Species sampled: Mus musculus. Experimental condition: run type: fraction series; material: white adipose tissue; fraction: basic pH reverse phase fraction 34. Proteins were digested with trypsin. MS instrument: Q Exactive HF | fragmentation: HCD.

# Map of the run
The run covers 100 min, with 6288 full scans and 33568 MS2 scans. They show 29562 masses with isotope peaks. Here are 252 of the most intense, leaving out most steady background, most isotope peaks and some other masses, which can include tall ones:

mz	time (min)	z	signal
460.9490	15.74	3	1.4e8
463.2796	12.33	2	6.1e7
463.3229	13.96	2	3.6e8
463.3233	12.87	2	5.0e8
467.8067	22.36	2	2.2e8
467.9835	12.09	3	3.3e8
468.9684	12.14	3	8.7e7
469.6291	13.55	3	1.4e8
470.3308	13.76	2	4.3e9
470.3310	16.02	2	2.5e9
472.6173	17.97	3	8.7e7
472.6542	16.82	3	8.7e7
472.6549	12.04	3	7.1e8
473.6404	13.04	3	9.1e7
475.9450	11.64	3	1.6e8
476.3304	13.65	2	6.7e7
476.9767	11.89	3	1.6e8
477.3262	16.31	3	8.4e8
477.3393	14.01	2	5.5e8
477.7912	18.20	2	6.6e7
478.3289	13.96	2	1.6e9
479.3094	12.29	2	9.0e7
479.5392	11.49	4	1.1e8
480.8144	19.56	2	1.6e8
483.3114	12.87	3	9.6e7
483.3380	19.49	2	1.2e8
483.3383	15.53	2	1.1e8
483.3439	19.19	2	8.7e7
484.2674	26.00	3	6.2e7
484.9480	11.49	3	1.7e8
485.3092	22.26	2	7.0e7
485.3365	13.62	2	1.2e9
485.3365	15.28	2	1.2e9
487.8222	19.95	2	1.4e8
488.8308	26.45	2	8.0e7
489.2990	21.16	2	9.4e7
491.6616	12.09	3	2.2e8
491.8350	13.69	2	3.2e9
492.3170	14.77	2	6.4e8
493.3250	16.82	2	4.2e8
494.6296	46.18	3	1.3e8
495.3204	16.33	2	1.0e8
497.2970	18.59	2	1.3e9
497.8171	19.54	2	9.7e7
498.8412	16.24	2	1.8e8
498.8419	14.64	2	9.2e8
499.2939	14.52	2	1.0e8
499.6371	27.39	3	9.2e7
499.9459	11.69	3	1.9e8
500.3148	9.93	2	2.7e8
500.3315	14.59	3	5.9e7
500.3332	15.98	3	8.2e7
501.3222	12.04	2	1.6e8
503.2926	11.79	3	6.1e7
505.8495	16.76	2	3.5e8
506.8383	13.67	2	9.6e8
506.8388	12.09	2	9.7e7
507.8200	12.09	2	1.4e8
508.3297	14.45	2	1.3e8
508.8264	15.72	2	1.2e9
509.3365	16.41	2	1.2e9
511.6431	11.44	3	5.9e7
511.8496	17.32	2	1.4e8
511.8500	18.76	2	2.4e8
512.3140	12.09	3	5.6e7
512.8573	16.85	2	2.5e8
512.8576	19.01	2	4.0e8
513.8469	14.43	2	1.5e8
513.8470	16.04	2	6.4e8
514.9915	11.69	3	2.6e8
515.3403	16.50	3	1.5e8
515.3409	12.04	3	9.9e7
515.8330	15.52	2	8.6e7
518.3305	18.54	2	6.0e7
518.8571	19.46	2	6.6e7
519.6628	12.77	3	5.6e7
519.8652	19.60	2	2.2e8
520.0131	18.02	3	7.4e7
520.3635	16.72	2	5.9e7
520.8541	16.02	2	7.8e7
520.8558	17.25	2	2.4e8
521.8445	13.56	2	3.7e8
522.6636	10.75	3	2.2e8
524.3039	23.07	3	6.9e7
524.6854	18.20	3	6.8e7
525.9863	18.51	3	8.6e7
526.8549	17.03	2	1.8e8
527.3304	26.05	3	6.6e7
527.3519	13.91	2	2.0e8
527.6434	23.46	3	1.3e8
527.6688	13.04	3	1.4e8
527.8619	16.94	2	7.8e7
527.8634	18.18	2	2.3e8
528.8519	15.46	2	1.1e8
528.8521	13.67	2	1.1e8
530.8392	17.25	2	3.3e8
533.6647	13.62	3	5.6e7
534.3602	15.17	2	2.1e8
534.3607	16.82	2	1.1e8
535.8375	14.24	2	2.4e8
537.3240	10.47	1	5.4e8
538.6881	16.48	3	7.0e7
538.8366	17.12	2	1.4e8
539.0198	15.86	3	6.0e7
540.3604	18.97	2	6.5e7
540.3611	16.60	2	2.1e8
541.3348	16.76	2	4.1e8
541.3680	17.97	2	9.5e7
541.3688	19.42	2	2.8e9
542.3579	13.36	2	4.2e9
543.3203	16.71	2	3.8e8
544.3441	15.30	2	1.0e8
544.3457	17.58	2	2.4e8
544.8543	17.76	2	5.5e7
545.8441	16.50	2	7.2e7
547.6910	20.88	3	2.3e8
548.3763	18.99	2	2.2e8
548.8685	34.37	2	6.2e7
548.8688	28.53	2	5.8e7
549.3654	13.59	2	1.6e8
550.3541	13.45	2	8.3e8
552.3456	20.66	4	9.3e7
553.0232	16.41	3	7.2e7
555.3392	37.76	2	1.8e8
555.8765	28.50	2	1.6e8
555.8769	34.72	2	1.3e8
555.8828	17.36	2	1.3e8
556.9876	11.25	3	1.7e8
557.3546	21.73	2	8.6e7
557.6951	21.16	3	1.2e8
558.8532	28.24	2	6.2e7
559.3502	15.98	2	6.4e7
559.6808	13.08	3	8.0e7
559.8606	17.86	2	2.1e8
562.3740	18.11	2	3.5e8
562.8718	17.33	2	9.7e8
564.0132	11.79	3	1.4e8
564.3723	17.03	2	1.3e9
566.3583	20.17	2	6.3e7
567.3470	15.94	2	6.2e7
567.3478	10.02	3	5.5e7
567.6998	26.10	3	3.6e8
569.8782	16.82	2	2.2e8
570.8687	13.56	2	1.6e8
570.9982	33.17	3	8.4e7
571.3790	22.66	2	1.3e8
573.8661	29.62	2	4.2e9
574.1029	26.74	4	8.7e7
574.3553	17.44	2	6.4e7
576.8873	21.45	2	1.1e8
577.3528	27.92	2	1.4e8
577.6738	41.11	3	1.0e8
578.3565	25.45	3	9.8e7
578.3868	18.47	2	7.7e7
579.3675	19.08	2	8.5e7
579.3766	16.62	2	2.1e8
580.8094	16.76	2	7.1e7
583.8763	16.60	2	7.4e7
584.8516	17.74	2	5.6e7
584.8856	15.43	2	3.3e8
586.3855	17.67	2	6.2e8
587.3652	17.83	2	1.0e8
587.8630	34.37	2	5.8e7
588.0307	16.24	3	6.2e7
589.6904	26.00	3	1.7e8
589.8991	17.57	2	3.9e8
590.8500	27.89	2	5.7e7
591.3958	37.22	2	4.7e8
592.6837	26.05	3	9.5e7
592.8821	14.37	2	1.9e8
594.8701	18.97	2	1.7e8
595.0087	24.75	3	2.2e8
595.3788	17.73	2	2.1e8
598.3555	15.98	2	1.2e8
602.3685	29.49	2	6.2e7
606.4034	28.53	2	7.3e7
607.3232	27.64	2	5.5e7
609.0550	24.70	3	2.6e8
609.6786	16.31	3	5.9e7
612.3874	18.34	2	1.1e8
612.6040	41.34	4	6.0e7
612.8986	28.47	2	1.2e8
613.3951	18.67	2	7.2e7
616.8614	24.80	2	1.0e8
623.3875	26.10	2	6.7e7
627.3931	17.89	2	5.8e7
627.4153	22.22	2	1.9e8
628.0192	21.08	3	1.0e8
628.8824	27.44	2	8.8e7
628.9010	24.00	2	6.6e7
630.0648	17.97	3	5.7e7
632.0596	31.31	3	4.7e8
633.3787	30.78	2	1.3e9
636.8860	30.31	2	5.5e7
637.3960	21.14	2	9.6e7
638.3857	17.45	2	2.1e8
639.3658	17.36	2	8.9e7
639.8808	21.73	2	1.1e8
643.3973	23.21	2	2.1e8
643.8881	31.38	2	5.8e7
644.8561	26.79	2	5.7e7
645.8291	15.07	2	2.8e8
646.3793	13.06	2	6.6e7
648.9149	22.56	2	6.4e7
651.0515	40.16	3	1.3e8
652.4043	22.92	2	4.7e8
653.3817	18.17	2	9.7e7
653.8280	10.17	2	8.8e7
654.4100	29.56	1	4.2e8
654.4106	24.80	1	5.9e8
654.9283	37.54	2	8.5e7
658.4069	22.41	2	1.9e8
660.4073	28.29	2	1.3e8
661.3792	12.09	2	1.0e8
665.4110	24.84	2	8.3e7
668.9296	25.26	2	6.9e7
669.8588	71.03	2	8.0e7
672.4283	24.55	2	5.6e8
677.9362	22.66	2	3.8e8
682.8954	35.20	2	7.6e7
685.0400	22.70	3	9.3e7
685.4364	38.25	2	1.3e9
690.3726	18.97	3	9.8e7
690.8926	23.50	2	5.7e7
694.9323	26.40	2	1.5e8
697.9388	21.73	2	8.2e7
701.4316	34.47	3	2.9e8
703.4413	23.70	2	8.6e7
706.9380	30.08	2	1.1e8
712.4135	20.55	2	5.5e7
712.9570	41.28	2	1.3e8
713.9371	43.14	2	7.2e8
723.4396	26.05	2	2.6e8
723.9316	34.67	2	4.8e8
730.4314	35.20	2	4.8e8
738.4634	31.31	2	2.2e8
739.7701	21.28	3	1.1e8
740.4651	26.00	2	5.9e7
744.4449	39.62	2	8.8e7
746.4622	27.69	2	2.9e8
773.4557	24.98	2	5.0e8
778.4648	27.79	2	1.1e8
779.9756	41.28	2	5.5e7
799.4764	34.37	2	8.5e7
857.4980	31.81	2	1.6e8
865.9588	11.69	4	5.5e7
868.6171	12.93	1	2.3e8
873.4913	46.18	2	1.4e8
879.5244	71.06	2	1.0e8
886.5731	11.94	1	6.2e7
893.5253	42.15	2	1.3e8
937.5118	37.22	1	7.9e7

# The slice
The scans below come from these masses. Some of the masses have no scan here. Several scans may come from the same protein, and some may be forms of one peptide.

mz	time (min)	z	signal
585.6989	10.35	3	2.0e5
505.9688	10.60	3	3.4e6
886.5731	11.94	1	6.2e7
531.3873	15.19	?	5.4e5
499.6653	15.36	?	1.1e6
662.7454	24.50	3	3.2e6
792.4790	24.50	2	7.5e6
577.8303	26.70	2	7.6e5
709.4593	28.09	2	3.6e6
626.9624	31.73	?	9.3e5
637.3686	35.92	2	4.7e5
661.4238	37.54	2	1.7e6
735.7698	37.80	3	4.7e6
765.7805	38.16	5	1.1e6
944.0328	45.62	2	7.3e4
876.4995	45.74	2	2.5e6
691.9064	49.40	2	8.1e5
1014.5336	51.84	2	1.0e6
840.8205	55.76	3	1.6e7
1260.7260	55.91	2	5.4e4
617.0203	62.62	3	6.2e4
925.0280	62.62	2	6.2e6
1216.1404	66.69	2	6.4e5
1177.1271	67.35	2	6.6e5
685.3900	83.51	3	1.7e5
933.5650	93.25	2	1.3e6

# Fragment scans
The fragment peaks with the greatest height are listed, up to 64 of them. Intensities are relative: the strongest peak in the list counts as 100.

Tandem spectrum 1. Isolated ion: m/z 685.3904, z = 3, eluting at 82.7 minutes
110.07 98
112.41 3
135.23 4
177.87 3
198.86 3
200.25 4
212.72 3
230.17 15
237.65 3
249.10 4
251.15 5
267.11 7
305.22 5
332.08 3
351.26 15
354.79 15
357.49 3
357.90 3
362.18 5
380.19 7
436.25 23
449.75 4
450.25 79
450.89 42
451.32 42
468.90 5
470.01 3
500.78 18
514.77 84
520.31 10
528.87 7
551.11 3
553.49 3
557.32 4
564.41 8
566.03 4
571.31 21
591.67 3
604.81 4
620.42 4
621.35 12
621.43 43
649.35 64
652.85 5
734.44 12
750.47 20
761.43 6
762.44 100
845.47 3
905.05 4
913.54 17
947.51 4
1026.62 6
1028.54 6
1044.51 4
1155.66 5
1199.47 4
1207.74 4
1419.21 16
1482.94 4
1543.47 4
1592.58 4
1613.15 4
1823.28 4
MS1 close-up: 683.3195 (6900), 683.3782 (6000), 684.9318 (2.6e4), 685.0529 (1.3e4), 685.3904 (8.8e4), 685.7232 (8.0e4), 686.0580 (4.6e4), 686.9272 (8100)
Interpretation: [TMTpro]-SQELHELYEGLK[TMTpro]
Probability: 0.99
Source protein: Pyridoxal kinase (Pdxk, Q8K183)
Peak identities: b_4 = 762.44 | Imm-H = 110.07 | b_6(2+) = 514.77 | b_5(2+) = 450.25 | b_3 = 649.35 | y_3 = 621.43 | y_1 = 451.32 | b_7(2+) = 571.31 | y_4 = 750.47 | y_5 = 913.54 | a_4 = 734.44 | a_3 = 621.35 | b_2 = 520.31 | y_2 = 564.41 | int(ELH) = 380.19 | int(HE) = 267.11 | b_6 = 1028.54 | y_6 = 1026.62 | b_8(2+) = 652.85 | int(ELH-18) = 362.18 | int(LH) = 251.15 | y_7 = 1155.66 | cleaved tag = 305.22 | int(HE-18) = 249.10

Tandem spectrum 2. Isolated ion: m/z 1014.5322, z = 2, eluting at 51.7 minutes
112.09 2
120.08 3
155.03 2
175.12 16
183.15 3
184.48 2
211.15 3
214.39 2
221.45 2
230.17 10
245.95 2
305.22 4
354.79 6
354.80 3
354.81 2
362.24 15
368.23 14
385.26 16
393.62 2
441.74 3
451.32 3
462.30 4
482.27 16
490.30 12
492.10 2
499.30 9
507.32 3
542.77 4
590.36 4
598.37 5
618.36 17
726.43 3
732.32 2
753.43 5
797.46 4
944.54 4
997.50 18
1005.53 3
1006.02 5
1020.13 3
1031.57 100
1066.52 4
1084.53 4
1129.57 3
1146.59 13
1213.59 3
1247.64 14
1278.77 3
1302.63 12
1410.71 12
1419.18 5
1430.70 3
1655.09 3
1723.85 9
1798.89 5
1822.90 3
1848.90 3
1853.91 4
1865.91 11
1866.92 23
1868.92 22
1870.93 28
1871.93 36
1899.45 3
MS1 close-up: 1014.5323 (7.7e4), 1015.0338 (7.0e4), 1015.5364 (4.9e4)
Interpretation: [TMTpro]-GQQYTDSFAQVNPLR
Probability: 0.99
Source protein: glutathione transferase (Gm20441, G3UYJ7)
Peak identities: y_9 = 1031.57 | b_6 = 997.50 | b_3 = 618.36 | y_4-17 = 482.27 | y_1 = 175.12 | y_3 = 385.26 | b_1 = 362.24 | y_3-17 = 368.23 | y_11 = 1247.64 | y_10 = 1146.59 | b_2 = 490.30 | b_9 = 1302.63 | y_12 = 1410.71 | y_4 = 499.30 | b_13-17 = 1723.85 | precursor-17(2+) = 1006.02 | y_5 = 598.37 | a_3 = 590.36 | b_7 = 1084.53 | b_7-18 = 1066.52 | y_7 = 797.46 | a_2 = 462.30 | cleaved tag = 305.22 | y_8 = 944.54 | Imm-F = 120.08 | y_6 = 726.43 | y_10-17 = 1129.57 | int(PL) = 211.15 | b_8-18 = 1213.59 | precursor-18(2+) = 1005.53 | int(PL-28) = 183.15 | b_10 = 1430.70 | Imm-R-17 = 112.09

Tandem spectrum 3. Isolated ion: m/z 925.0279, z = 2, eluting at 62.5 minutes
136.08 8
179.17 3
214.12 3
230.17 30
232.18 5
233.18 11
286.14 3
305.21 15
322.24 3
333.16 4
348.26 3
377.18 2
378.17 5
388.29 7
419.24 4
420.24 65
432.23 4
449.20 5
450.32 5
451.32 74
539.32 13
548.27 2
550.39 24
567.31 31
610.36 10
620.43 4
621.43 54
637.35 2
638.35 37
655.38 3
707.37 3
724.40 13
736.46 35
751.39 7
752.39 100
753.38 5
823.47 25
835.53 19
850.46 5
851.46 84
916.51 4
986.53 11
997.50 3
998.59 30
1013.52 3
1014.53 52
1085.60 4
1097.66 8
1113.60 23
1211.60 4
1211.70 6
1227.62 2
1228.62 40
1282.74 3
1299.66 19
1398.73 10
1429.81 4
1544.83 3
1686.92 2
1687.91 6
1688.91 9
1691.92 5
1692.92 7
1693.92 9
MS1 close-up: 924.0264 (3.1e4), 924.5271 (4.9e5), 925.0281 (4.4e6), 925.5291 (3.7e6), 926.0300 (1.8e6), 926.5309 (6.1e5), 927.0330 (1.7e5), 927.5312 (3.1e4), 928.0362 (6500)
Interpretation: [TMTpro]-DFANVYVDAVK[TMTpro]
Probability: 0.99
Source protein: Apolipoprotein A-I (Apoa1, Q00623)
Peak identities: b_4 = 752.39 | b_5 = 851.46 | y_1 = 451.32 | b_1 = 420.24 | y_3 = 621.43 | b_6 = 1014.53 | b_8 = 1228.62 | b_3 = 638.35 | y_4 = 736.46 | b_2 = 567.31 | y_6 = 998.59 | a_5 = 823.47 | y_2 = 550.39 | b_7 = 1113.60 | y_5 = 835.53 | b_9 = 1299.66 | cleaved tag = 305.21 | a_4 = 724.40 | a_2 = 539.32 | a_6 = 986.53 | b_10 = 1398.73 | a_3 = 610.36 | y_7 = 1097.66 | Imm-Y = 136.08 | y_8 = 1211.70 | int(YVD) = 378.17 | int(YVDA) = 449.20 | a_7 = 1085.60 | b_8-17 = 1211.60 | int(FANV) = 432.23 | y_10 = 1429.81 | int(FAN) = 333.16 | precursor-17(2+) = 916.51 | int(NV) = 214.12 | b_6-17 = 997.50 | int(VDA) = 286.14 | y_9 = 1282.74 | int(NVY) = 377.18

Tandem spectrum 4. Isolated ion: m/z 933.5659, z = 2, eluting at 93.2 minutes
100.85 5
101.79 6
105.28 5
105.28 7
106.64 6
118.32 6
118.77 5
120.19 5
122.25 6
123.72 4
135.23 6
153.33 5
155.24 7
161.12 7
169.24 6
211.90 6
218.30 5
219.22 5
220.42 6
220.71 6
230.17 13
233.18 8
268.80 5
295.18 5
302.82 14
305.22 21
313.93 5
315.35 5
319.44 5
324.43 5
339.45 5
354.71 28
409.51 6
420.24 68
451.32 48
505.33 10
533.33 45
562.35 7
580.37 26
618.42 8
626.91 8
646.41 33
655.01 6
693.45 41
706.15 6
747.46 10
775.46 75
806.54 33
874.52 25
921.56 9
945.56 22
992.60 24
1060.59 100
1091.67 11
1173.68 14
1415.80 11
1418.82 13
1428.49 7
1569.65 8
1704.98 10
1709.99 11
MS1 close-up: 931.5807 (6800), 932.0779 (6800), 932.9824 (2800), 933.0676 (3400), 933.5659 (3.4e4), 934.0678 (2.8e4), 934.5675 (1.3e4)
Interpretation: [TMTpro]-DLLEVADILEK[TMTpro]
Probability: 0.99
Source protein: GrpE protein homolog 1, mitochondrial (Grpel1, Q99LP6)
Peak identities: b_7 = 1060.59 | b_4 = 775.46 | b_1 = 420.24 | y_1 = 451.32 | b_2 = 533.33 | y_3 = 693.45 | b_3 = 646.41 | y_4 = 806.54 | y_2 = 580.37 | b_5 = 874.52 | y_6 = 992.60 | b_6 = 945.56 | cleaved tag = 305.22 | b_8 = 1173.68 | b_10 = 1415.80 | y_7 = 1091.67 | a_4 = 747.46 | a_2 = 505.33 | y_5 = 921.56 | a_3 = 618.42 | y_2-18 = 562.35

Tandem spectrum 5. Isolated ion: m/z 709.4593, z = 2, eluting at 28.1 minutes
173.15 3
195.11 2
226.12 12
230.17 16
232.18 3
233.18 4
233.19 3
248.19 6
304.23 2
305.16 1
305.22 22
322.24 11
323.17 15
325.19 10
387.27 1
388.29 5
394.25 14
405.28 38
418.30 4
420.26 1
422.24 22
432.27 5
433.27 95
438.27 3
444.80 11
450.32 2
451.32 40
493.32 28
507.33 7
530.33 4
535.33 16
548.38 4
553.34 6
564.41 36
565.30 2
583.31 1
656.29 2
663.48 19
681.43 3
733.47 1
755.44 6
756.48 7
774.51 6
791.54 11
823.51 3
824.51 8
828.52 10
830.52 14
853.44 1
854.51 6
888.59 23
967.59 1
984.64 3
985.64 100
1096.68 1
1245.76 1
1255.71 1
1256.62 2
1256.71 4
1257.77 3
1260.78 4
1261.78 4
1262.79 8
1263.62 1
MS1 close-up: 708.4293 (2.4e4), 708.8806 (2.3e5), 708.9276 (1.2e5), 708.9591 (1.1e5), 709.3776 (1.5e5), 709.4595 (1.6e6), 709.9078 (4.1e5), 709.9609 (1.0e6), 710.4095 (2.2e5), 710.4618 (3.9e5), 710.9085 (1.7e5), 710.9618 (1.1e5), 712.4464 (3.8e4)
Interpretation: [TMTpro]-QPPQVLK[TMTpro]
Probability: 0.99
Source protein: Signal transducer and activator of transcription 5A (Stat5a, P42230) (or a close relative)
Peak identities: y_6 = 985.64 | b_1 = 433.27 | y_1 = 451.32 | a_1 = 405.28 | y_2 = 564.41 | y_6(2+) = 493.32 | y_5 = 888.59 | cleaved tag = 305.22 | int(PPQV) = 422.24 | y_3 = 663.48 | int(PPQVL) = 535.33 | int(PPQ) = 323.17 | int(PQ) = 226.12 | y_5(2+) = 444.80 | y_4 = 791.54 | int(PQV) = 325.19 | b_4 = 755.44 | b_5 = 854.51 | y_4-17 = 774.51 | b_2 = 530.33 | int(PQVL) = 438.27 | int(PP) = 195.11 | b_6 = 967.59

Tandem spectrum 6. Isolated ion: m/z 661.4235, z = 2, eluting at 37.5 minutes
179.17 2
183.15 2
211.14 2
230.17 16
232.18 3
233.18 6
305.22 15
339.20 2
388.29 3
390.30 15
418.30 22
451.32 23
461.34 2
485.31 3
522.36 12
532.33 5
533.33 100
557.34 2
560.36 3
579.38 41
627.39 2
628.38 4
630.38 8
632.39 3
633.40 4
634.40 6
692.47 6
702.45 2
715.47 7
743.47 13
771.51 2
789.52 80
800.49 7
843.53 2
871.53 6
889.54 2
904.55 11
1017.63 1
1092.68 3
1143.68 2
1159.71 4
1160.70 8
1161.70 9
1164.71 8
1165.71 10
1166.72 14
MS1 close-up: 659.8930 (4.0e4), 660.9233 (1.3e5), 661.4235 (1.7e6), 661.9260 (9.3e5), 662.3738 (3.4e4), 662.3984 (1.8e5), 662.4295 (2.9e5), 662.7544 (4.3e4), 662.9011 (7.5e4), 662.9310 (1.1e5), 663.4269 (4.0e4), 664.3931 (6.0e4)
Interpretation: [TMTpro]-LDPIGAK[TMTpro]
Probability: 0.99
Source protein: GrpE protein homolog 1, mitochondrial (Grpel1, Q99LP6)
Peak identities: b_2 = 533.33 | y_5 = 789.52 | y_3 = 579.38 | y_1 = 451.32 | b_1 = 418.30 | cleaved tag = 305.22 | a_1 = 390.30 | b_4 = 743.47 | y_2 = 522.36 | y_6 = 904.55 | b_3 = 630.38 | a_4 = 715.47 | b_5 = 800.49 | b_6 = 871.53 | y_4 = 692.47 | int(PI-28) = 183.15 | a_6 = 843.53 | int(PIGA) = 339.20 | int(PI) = 211.14

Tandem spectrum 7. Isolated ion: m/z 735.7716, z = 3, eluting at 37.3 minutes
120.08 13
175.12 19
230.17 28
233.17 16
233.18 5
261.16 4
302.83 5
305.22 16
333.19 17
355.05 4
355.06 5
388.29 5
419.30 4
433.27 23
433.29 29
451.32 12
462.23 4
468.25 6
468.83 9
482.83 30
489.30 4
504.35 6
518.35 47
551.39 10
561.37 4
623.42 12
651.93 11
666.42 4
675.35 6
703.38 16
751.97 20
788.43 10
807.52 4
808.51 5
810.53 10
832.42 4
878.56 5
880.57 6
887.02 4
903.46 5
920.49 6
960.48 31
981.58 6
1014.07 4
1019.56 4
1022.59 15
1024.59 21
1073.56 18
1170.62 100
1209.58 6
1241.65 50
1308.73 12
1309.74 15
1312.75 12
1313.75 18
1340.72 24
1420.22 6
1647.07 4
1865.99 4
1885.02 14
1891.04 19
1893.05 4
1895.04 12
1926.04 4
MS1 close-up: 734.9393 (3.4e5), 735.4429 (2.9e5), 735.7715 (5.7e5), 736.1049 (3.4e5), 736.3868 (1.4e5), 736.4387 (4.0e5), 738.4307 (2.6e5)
Interpretation: [TMTpro]-QK[TMTpro]VAPLGAELQESAR
Probability: 0.99
Source protein: Apolipoprotein A-I (Apoa1, Q00623)
Peak identities: y_11 = 1170.62 | y_12 = 1241.65 | b_4(2+) = 518.35 | y_9 = 960.48 | b_3(2+) = 482.83 | b_2(2+) = 433.29 | y_13 = 1340.72 | b_1 = 433.27 | b_9(2+) = 751.97 | y_1 = 175.12 | y_10 = 1073.56 | y_3 = 333.19 | y_6 = 703.38 | cleaved tag = 305.22 | b_6(2+) = 623.42 | b_7(2+) = 651.93 | int(PLGAE) = 468.25 | b_10(2+) = 808.51 | y_8 = 903.46 | y_14(2+) = 887.02 | y_7 = 832.42 | y_4 = 462.23

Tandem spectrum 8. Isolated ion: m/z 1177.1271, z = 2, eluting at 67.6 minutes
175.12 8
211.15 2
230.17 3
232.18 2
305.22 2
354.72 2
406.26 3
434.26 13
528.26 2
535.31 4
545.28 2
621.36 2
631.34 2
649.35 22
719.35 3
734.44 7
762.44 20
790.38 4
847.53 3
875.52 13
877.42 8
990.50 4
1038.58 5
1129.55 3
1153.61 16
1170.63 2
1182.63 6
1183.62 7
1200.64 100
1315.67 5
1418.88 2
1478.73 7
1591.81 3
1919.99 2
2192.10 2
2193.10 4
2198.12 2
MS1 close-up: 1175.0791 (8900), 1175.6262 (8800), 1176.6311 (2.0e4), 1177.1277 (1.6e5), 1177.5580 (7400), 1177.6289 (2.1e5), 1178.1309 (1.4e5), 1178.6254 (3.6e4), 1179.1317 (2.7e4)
Interpretation: [TMTpro]-ETNLLYDPLLSASSNQQR
Probability: 0.99
Source protein: Glutamyl aminopeptidase (Enpep, P16406)
Peak identities: y_11 = 1200.64 | b_3 = 649.35 | b_4 = 762.44 | b_7 = 1153.61 | b_5 = 875.52 | b_1 = 434.26 | y_1 = 175.12 | y_8 = 877.42 | y_11-17 = 1183.62 | a_4 = 734.44 | y_13 = 1478.73 | y_11-18 = 1182.63 | b_6 = 1038.58 | y_12 = 1315.67 | b_2 = 535.31 | y_9 = 990.50 | y_7 = 790.38 | y_14 = 1591.81 | a_1 = 406.26 | y_6 = 719.35 | a_5 = 847.53 | cleaved tag = 305.22 | y_4-17 = 528.26 | int(PL) = 211.15 | y_4 = 545.28 | a_3 = 621.36 | b_3-18 = 631.34 | y_17 = 1919.99

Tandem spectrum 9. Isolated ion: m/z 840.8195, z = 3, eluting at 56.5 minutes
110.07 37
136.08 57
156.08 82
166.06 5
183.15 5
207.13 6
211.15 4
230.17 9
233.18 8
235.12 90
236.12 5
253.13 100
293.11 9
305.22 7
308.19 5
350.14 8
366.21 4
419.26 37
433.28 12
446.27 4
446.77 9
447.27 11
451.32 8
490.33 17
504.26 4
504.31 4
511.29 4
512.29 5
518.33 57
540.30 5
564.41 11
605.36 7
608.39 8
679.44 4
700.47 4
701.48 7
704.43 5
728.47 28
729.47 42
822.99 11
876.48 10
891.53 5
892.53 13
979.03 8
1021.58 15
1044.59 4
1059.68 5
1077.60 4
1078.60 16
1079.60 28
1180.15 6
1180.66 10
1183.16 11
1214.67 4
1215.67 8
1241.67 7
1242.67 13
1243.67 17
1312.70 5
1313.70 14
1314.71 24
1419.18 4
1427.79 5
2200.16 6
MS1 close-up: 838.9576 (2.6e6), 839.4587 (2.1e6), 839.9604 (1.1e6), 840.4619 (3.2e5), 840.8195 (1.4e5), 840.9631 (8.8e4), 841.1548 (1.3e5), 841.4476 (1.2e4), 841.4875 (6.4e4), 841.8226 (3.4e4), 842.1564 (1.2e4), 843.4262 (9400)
Interpretation: [TMTpro]-QATVGDVNTDRPGLLDLK[TMTpro]
Probability: 0.90
Source protein: Acyl-CoA-binding protein (Dbi, P31786)
Peak identities: b_1 = 433.28 | y_12(2+) = 822.99 | y_2 = 564.41 | b_6 = 876.48 | y_8(2+) = 608.39 | y_1 = 451.32 | b_16(2+) = 979.03 | cleaved tag = 305.22 | b_3 = 605.36 | y_7 = 1059.68 | b_4 = 704.43 | y_17(2+) = 1044.59 | y_3 = 679.44 | b_2 = 504.31

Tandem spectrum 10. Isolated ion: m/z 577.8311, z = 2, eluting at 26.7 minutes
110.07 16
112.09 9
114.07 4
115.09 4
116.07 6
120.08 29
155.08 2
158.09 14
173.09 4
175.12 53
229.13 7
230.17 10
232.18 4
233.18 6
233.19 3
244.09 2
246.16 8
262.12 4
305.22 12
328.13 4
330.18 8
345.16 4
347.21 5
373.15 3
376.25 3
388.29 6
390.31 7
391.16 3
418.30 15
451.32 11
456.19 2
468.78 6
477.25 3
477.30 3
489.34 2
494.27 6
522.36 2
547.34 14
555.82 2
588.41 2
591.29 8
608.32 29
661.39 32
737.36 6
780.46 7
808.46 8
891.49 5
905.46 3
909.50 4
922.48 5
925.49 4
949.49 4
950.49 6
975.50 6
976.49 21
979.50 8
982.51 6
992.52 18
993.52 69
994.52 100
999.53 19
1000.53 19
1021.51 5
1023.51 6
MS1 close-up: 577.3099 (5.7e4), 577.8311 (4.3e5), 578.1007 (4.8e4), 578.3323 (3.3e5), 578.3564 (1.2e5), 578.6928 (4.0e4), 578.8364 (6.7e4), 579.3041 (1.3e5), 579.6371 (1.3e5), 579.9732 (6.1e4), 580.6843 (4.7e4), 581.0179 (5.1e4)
Interpretation: [TMTpro]-LENFTAR
Probability: 0.99
Source protein: Aquaporin-7 (Aqp7, O54794)
Peak identities: y_1 = 175.12 | b_3 = 661.39 | Imm-F = 120.08 | y_5 = 608.32 | b_1 = 418.30 | y_1-17 = 158.09 | b_2 = 547.34 | cleaved tag = 305.22 | Imm-R-17 = 112.09 | b_4 = 808.46 | y_2 = 246.16 | y_3-17 = 330.18 | y_5-17 = 591.29 | a_4 = 780.46 | y_2-17 = 229.13 | a_1 = 390.31 | y_4 = 494.27 | y_6 = 737.36 | y_3 = 347.21 | b_5-18 = 891.49 | b_5 = 909.50 | y_4-17 = 477.25 | int(ENF) = 391.16 | int(ENF-18) = 373.15

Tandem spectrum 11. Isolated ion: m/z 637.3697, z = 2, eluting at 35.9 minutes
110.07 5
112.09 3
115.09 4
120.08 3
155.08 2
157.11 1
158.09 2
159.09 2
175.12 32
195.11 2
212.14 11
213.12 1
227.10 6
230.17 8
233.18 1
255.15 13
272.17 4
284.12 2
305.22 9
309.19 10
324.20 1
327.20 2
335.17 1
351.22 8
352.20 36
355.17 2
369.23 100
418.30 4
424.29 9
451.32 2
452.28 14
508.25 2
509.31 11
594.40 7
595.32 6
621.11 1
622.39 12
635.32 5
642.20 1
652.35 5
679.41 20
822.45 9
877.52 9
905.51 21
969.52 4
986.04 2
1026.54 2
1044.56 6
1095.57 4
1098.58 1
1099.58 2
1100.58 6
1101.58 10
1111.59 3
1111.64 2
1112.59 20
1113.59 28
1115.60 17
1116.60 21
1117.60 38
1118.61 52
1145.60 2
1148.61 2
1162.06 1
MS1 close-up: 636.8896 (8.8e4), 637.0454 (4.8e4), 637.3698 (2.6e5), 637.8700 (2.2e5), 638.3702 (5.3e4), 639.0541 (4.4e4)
Interpretation: [TMTpro]-FGLGPEPPR
Probability: 0.99
Source protein: Acyl-coenzyme A diphosphatase NUDT19 (Nudt19, P11930)
Peak identities: y_3 = 369.23 | y_3-17 = 352.20 | y_1 = 175.12 | b_6 = 905.51 | b_4 = 679.41 | b_1 = 452.28 | y_2-17 = 255.15 | b_3 = 622.39 | b_2 = 509.31 | y_8 = 822.45 | a_6 = 877.52 | a_1 = 424.29 | cleaved tag = 305.22 | y_3-18 = 351.22 | a_3 = 594.40 | y_5 = 595.32 | int(PE) = 227.10 | y_6 = 652.35 | y_6-17 = 635.32 | y_2 = 272.17 | Imm-F = 120.08 | Imm-R-17 = 112.09 | int(GPE) = 284.12 | int(GP) = 155.08 | int(PP) = 195.11 | y_1-17 = 158.09 | y_1-18 = 157.11

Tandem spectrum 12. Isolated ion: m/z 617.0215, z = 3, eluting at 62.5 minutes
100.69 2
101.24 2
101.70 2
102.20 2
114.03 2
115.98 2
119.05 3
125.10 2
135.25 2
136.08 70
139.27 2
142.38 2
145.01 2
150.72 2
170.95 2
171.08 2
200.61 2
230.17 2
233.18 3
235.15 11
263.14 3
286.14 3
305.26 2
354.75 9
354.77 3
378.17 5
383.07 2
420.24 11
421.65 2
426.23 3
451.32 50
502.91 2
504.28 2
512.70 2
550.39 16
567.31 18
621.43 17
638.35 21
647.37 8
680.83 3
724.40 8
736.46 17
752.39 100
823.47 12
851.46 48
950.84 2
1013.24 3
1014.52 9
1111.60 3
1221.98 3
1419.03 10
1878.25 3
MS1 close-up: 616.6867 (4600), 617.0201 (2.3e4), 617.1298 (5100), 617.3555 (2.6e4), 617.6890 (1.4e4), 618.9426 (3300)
The same neutral mass as scan 3, at another charge and at about the same time. The peaks in common include scan 3's b_3, b_4, b_5, b_6, y_1, y_2, y_3 and y_4.
Interpretation: [TMTpro]-DFANVYVDAVK[TMTpro]
Probability: 0.99
Source protein: Apolipoprotein A-I (Apoa1, Q00623)
Peak identities: b_4 = 752.39 | Imm-Y = 136.08 | y_1 = 451.32 | b_5 = 851.46 | b_3 = 638.35 | b_2 = 567.31 | y_4 = 736.46 | y_3 = 621.43 | y_2 = 550.39 | a_5 = 823.47 | int(VY-28) = 235.15 | b_1 = 420.24 | b_6 = 1014.52 | a_4 = 724.40 | int(YVD) = 378.17 | int(VDA) = 286.14 | int(VY) = 263.14

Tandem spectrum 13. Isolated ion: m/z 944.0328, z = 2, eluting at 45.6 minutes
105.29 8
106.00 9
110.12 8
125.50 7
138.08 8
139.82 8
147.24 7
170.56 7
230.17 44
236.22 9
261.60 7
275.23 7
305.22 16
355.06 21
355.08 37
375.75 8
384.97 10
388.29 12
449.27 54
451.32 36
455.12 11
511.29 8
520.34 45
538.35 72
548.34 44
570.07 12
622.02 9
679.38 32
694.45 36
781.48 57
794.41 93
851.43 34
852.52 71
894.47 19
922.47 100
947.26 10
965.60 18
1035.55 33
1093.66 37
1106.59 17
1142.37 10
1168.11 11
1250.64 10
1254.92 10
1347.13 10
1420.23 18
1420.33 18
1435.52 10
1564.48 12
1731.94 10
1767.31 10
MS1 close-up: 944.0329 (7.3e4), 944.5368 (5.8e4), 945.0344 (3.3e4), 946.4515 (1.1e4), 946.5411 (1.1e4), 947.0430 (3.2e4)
Interpretation: [TMTpro]-GSVMDGAIASGVSK[TMTpro]
Probability: 0.99
Source protein: WD repeat-containing protein 20 (Wdr20, Q3UWE6)
Peak identities: b_7 = 922.47 | b_5 = 794.41 | y_2 = 538.35 | y_6 = 852.52 | y_5 = 781.48 | b_2 = 449.27 | a_3 = 520.34 | b_3 = 548.34 | y_9 = 1093.66 | y_1 = 451.32 | y_4 = 694.45 | b_6 = 851.43 | b_8 = 1035.55 | b_4 = 679.38 | a_7 = 894.47 | y_7 = 965.60 | b_9 = 1106.59 | cleaved tag = 305.22 | b_11 = 1250.64

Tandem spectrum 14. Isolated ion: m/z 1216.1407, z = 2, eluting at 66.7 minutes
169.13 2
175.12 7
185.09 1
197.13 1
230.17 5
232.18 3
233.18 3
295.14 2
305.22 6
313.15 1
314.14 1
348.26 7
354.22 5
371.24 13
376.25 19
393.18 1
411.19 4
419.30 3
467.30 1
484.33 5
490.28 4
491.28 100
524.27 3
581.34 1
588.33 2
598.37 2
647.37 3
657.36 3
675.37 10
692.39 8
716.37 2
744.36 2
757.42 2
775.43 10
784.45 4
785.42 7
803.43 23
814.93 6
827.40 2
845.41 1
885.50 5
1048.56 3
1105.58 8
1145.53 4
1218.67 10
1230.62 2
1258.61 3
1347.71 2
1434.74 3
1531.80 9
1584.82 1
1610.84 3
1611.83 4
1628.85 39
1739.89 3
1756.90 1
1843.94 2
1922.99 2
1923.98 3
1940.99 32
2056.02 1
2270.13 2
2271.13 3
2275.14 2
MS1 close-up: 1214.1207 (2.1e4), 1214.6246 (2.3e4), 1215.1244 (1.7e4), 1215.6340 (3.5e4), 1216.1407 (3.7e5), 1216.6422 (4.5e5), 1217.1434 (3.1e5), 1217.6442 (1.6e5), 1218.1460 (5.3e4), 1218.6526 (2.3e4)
Interpretation: [TMTpro]-ADPSQPPSELGYTWNIPVR
Probability: 0.99
Source protein: Glutamyl aminopeptidase (Enpep, P16406)
Peak identities: b_2 = 491.28 | y_14 = 1628.85 | y_17 = 1940.99 | b_5 = 803.43 | b_1 = 376.25 | y_3 = 371.24 | y_10 = 1218.67 | a_5 = 775.43 | b_4 = 675.37 | y_13 = 1531.80 | y_9 = 1105.58 | a_1 = 348.26 | b_5-18 = 785.42 | y_1 = 175.12 | y_14(2+) = 814.93 | cleaved tag = 305.22 | y_3-17 = 354.22 | y_4 = 484.33 | y_7 = 885.50 | int(PPSE) = 411.19 | y_6 = 784.45 | y_14-17 = 1611.83 | y_12 = 1434.74 | int(PPSEL) = 524.27 | y_17-17 = 1923.98 | a_4 = 647.37 | b_4-18 = 657.36 | y_15-17 = 1739.89 | y_8 = 1048.56 | y_14-18 = 1610.84 | y_17-18 = 1922.99 | b_3 = 588.33 | y_11 = 1347.71 | y_5 = 598.37 | int(PV-28) = 169.13 | int(PSQ-18) = 295.14 | y_16 = 1843.94 | int(PS) = 185.09 | y_5-17 = 581.34 | int(PV) = 197.13 | y_15 = 1756.90 | int(PSE) = 314.14 | y_4-17 = 467.30 | int(PSQ) = 313.15 | y_18 = 2056.02

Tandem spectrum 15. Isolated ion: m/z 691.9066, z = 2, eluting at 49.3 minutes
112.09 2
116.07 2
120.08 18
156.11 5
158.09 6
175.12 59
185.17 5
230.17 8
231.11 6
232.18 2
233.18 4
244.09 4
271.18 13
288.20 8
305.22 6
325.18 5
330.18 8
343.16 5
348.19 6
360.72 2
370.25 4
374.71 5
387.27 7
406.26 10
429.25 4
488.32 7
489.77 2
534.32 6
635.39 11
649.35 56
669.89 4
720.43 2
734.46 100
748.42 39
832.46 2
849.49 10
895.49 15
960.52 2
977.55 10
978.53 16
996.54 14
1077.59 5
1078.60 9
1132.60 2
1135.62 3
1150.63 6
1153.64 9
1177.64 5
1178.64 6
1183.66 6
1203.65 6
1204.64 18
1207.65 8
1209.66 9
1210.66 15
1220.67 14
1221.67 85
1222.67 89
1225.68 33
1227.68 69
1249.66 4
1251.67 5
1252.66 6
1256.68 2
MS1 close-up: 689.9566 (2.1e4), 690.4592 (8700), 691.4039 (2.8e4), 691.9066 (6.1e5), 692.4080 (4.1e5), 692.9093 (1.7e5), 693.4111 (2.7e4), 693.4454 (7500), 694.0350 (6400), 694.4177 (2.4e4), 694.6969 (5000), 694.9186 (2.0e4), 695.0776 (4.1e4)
Interpretation: [TMTpro]-TQDVFTVIR
Probability: 0.99
Source protein: Glutamyl aminopeptidase (Enpep, P16406)
Peak identities: y_6 = 734.46 | y_1 = 175.12 | b_3 = 649.35 | b_4 = 748.42 | Imm-F = 120.08 | b_6-18 = 978.53 | b_5 = 895.49 | b_6 = 996.54 | y_2-17 = 271.18 | y_5 = 635.39 | b_1 = 406.26 | y_8 = 977.55 | y_7 = 849.49 | int(VFT-18) = 330.18 | y_2 = 288.20 | y_4 = 488.32 | y_3 = 387.27 | y_1-17 = 158.09 | cleaved tag = 305.22 | b_2 = 534.32 | int(VFT) = 348.19 | int(QDV) = 343.16 | b_7-18 = 1077.59 | int(QD) = 244.09 | y_3-17 = 370.25 | Imm-R-17 = 112.09 | a_4 = 720.43 | y_7-17 = 832.46 | y_8-17 = 960.52

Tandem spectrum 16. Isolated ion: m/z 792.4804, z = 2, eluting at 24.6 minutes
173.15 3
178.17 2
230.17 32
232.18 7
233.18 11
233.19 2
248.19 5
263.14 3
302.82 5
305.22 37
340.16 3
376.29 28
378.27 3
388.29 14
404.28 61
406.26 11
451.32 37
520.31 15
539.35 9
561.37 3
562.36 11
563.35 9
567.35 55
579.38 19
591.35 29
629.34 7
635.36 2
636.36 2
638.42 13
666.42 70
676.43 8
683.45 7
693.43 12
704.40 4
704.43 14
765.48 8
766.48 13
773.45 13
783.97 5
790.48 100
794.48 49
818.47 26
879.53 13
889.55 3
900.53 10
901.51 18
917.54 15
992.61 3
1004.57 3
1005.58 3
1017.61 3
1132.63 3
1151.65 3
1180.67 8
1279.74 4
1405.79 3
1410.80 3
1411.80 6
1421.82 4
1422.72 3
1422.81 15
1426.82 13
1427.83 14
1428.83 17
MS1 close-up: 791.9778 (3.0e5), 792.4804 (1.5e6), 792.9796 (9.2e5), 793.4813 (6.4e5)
Interpretation: [TMTpro]-VYVQPNQK[TMTpro]
Probability: 0.99
Source protein: Glutamyl aminopeptidase (Enpep, P16406)
Peak identities: y_4 = 790.48 | b_3 = 666.42 | b_1 = 404.28 | b_2 = 567.35 | b_4 = 794.48 | y_1 = 451.32 | cleaved tag = 305.22 | a_1 = 376.29 | y_2 = 579.38 | y_5-17 = 901.51 | y_4-17 = 773.45 | a_4 = 766.48 | a_3 = 638.42 | y_3 = 693.43 | y_2-17 = 562.36 | a_2 = 539.35 | y_7 = 1180.67 | precursor-17(2+) = 783.97 | y_6 = 1017.61 | y_2-18 = 561.37 | b_6 = 1005.58 | int(YV) = 263.14 | int(QPN) = 340.16
Looks chimeric with: [TMTpro]-TNALNVSQK[TMTpro] (2+), giving b_2 = 520.31 | b_3 = 591.35 | b_4 = 704.43 | y_4 = 765.48 | b_5 = 818.47 | y_5 = 879.53 | b_6 = 917.54 | y_6 = 992.61 | b_7 = 1004.57 | b_8 = 1132.63

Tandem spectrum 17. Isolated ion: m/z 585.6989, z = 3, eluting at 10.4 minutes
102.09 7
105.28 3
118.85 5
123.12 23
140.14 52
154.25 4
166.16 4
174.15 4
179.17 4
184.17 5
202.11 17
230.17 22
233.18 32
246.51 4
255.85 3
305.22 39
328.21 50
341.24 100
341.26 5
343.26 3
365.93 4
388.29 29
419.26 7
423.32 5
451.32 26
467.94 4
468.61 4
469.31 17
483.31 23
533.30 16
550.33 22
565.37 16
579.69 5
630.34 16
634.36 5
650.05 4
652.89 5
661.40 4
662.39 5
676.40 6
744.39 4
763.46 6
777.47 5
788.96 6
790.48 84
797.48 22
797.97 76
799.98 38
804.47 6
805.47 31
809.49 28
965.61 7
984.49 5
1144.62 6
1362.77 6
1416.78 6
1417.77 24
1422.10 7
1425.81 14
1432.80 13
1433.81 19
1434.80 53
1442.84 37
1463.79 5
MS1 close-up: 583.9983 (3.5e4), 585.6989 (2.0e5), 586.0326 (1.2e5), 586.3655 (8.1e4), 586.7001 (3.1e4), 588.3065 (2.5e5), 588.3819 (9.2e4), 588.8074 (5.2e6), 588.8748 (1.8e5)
Interpretation: [TMTpro]-NNK[TMTpro]PQNK[TMTpro]
Probability: 0.95
Source protein: Disintegrin and metalloproteinase domain-containing protein 7 (Adam7, O35227)
Peak identities: y_4 = 790.48 | cleaved tag = 305.22 | y_1 = 451.32 | b_3(2+) = 483.31 | y_2 = 565.37 | b_2 = 533.30 | b_1 = 419.26 | b_3 = 965.61 | y_3-17 = 676.40 | precursor-18(3+) = 579.69 | b_6(2+) = 652.89

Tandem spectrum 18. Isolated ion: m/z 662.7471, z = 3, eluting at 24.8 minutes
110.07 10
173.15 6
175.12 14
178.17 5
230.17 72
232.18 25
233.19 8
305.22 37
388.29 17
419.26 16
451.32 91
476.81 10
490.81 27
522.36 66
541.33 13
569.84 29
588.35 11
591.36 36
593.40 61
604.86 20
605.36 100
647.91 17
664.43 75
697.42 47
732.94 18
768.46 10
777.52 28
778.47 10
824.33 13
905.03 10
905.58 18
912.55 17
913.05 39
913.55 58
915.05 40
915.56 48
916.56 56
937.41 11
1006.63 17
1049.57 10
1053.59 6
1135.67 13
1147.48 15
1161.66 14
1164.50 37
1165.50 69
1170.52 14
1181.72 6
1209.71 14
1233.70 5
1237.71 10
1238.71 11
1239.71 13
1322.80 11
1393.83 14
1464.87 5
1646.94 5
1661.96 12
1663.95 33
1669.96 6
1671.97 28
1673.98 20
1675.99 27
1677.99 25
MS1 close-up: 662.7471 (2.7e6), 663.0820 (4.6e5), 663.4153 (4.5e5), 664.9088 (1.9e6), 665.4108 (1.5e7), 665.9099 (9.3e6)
Interpretation: [TMTpro]-NK[TMTpro]ETGALAAAK[TMTpro]
Probability: 0.99
Source protein: Serine/threonine-protein kinase 10 (Stk10, O55098)
Peak identities: b_6(2+) = 605.36 | y_1 = 451.32 | y_4 = 664.43 | y_2 = 522.36 | y_3 = 593.40 | b_8(2+) = 697.42 | cleaved tag = 305.22 | b_5(2+) = 569.84 | y_5 = 777.52 | b_3(2+) = 490.81 | b_9(2+) = 732.94 | y_7 = 905.58 | y_8 = 1006.63 | b_1 = 419.26 | b_6 = 1209.71 | b_8 = 1393.83 | b_4(2+) = 541.33 | y_9 = 1135.67 | b_7 = 1322.80 | b_10(2+) = 768.46 | a_6 = 1181.72 | b_9 = 1464.87

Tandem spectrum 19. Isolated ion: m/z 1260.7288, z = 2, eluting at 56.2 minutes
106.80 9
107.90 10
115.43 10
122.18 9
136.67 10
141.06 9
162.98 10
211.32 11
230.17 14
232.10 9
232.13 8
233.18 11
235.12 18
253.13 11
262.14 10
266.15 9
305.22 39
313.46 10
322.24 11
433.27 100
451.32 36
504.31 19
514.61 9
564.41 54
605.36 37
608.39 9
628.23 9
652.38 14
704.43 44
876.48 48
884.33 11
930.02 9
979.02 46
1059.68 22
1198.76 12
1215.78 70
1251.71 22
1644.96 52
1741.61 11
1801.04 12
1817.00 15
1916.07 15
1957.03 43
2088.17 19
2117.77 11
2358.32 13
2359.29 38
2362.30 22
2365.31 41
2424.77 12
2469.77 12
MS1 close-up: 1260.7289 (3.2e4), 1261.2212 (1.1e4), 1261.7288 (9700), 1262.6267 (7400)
The same neutral mass as scan 9, at another charge and at about the same time. The peaks in common include scan 9's b_2, b_3, b_4, b_6, b_16(2+), y_1, y_2 and y_7.
Interpretation: [TMTpro]-QATVGDVNTDRPGLLDLK[TMTpro]
Probability: 0.99
Source protein: Acyl-CoA-binding protein (Dbi, P31786)
Peak identities: b_1 = 433.27 | y_8 = 1215.78 | y_2 = 564.41 | y_12 = 1644.96 | b_6 = 876.48 | b_16(2+) = 979.02 | b_4 = 704.43 | b_16 = 1957.03 | cleaved tag = 305.22 | b_3 = 605.36 | y_1 = 451.32 | precursor-18(2+) = 1251.71 | y_7 = 1059.68 | y_17 = 2088.17 | b_2 = 504.31 | y_14 = 1817.00 | y_8-17 = 1198.76

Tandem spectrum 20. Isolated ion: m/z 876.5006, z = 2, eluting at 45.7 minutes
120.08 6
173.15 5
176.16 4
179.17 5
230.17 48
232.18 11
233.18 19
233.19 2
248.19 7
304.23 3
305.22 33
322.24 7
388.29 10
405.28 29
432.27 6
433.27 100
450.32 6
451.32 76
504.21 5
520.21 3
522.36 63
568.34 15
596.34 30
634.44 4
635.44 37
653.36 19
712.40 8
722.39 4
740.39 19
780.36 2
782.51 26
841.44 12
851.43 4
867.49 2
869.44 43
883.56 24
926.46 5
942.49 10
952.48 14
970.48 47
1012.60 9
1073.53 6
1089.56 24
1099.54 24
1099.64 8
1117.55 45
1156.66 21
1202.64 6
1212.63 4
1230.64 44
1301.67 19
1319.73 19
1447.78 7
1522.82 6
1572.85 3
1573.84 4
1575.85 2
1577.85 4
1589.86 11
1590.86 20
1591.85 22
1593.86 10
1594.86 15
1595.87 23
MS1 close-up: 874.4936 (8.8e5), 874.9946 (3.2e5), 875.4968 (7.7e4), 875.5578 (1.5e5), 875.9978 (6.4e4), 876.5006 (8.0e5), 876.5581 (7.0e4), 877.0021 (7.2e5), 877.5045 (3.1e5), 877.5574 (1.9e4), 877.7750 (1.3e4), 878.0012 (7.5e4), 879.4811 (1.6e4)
Interpretation: [TMTpro]-QYGSETFLAK[TMTpro]
Probability: 0.99
Source protein: T-complex protein 1 subunit theta (Cct8, P42932)
Peak identities: b_1 = 433.27 | y_1 = 451.32 | y_2 = 522.36 | b_6 = 970.48 | b_7 = 1117.55 | b_8 = 1230.64 | b_5 = 869.44 | y_3 = 635.44 | cleaved tag = 305.22 | b_2 = 596.34 | a_1 = 405.28 | y_4 = 782.51 | y_5 = 883.56 | a_7 = 1089.56 | b_7-18 = 1099.54 | y_8 = 1156.66 | b_3 = 653.36 | b_9 = 1301.67 | y_9 = 1319.73 | b_4 = 740.39 | a_2 = 568.34 | b_6-18 = 952.48 | a_5 = 841.44 | a_6 = 942.49 | y_6 = 1012.60 | y_7 = 1099.64 | a_4 = 712.40 | Imm-F = 120.08 | a_8 = 1202.64 | b_4-18 = 722.39 | b_5-18 = 851.43 | b_8-18 = 1212.63 | precursor-18(2+) = 867.49

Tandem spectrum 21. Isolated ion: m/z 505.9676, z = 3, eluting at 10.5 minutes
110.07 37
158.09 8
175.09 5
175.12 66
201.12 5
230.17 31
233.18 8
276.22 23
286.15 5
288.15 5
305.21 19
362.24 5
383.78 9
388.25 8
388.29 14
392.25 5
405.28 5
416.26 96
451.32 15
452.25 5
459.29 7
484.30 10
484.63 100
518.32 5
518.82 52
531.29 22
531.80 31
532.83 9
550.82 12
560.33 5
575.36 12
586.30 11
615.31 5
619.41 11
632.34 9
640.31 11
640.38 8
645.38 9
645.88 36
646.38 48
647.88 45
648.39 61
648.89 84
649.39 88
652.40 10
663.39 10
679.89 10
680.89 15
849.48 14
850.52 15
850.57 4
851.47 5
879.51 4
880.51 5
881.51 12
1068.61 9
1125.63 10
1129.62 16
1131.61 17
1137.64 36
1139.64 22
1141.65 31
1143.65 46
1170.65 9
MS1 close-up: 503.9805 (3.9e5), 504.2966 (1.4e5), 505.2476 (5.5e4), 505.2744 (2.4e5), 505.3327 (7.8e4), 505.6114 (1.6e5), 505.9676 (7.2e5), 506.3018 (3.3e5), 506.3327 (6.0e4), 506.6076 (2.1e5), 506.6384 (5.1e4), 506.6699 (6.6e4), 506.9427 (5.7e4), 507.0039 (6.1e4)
Interpretation: [TMTpro]-M[Oxidation]K[TMTpro]TDIQR
Probability: 0.85
Source protein: ATP-dependent 6-phosphofructokinase, liver type (Pfkl, P12382)
Peak identities: precursor-64(3+) = 484.63 | y_3 = 416.26 | y_1 = 175.12 | y_4 = 531.29 | cleaved tag = 305.21 | b_4(2+) = 550.82 | b_3-18(2+) = 484.30 | y_6(2+) = 532.83 | y_5 = 632.34 | y_1-17 = 158.09 | y_5-17 = 615.31 | y_2-17 = 286.15 | b_1 = 452.25

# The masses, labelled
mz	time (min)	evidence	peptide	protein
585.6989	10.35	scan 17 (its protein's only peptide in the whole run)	[TMTpro]-NNK[TMTpro]PQNK[TMTpro]	Adam7 (rests on one peptide)
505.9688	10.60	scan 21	[TMTpro]-M[Oxidation]K[TMTpro]TDIQR	Pfkl
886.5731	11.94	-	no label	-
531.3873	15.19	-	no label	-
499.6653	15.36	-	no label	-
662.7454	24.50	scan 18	[TMTpro]-NK[TMTpro]ETGALAAAK[TMTpro]	Stk10
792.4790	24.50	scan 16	[TMTpro]-VYVQPNQK[TMTpro]	Enpep
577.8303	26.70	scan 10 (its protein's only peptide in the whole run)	[TMTpro]-LENFTAR	Aqp7 (rests on one peptide)
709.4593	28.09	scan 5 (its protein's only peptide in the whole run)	[TMTpro]-QPPQVLK[TMTpro]	Stat5a (or a close relative) (rests on one peptide)
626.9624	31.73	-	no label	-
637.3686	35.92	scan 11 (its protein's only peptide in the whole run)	[TMTpro]-FGLGPEPPR	Nudt19 (rests on one peptide)
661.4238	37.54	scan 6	[TMTpro]-LDPIGAK[TMTpro]	Grpel1
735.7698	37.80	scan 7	[TMTpro]-QK[TMTpro]VAPLGAELQESAR	Apoa1
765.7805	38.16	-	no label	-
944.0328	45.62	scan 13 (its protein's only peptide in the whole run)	[TMTpro]-GSVMDGAIASGVSK[TMTpro]	Wdr20 (rests on one peptide)
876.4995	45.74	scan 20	[TMTpro]-QYGSETFLAK[TMTpro]	Cct8
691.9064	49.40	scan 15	[TMTpro]-TQDVFTVIR	Enpep
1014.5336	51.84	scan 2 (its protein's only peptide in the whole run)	[TMTpro]-GQQYTDSFAQVNPLR	glutathione transferase (G3UYJ7) (rests on one peptide)
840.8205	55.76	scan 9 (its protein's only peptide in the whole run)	[TMTpro]-QATVGDVNTDRPGLLDLK[TMTpro]	Dbi (rests on one peptide)
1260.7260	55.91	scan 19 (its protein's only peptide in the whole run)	[TMTpro]-QATVGDVNTDRPGLLDLK[TMTpro]	Dbi (rests on one peptide)
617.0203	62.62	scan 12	[TMTpro]-DFANVYVDAVK[TMTpro]	Apoa1
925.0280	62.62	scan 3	[TMTpro]-DFANVYVDAVK[TMTpro]	Apoa1
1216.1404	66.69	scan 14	[TMTpro]-ADPSQPPSELGYTWNIPVR	Enpep
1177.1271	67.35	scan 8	[TMTpro]-ETNLLYDPLLSASSNQQR	Enpep
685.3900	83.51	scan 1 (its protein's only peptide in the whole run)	[TMTpro]-SQELHELYEGLK[TMTpro]	Pdxk (rests on one peptide)
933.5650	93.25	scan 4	[TMTpro]-DLLEVADILEK[TMTpro]	Grpel1

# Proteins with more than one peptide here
- Scans 3, 7 and 12: 2 peptides of Apolipoprotein A-I (Apoa1, Q00623). These scans cover residues 36-46 and 140-154 of its 264 residues.
- Scans 4 and 6: 2 peptides of GrpE protein homolog 1, mitochondrial (Grpel1, Q99LP6). These scans cover residues 110-120 and 163-169 of its 217 residues.
- Scans 8, 14, 15 and 16: 4 peptides of Glutamyl aminopeptidase (Enpep, P16406). These scans cover residues 301-308, 361-378, 558-576 and 838-846 of its 945 residues.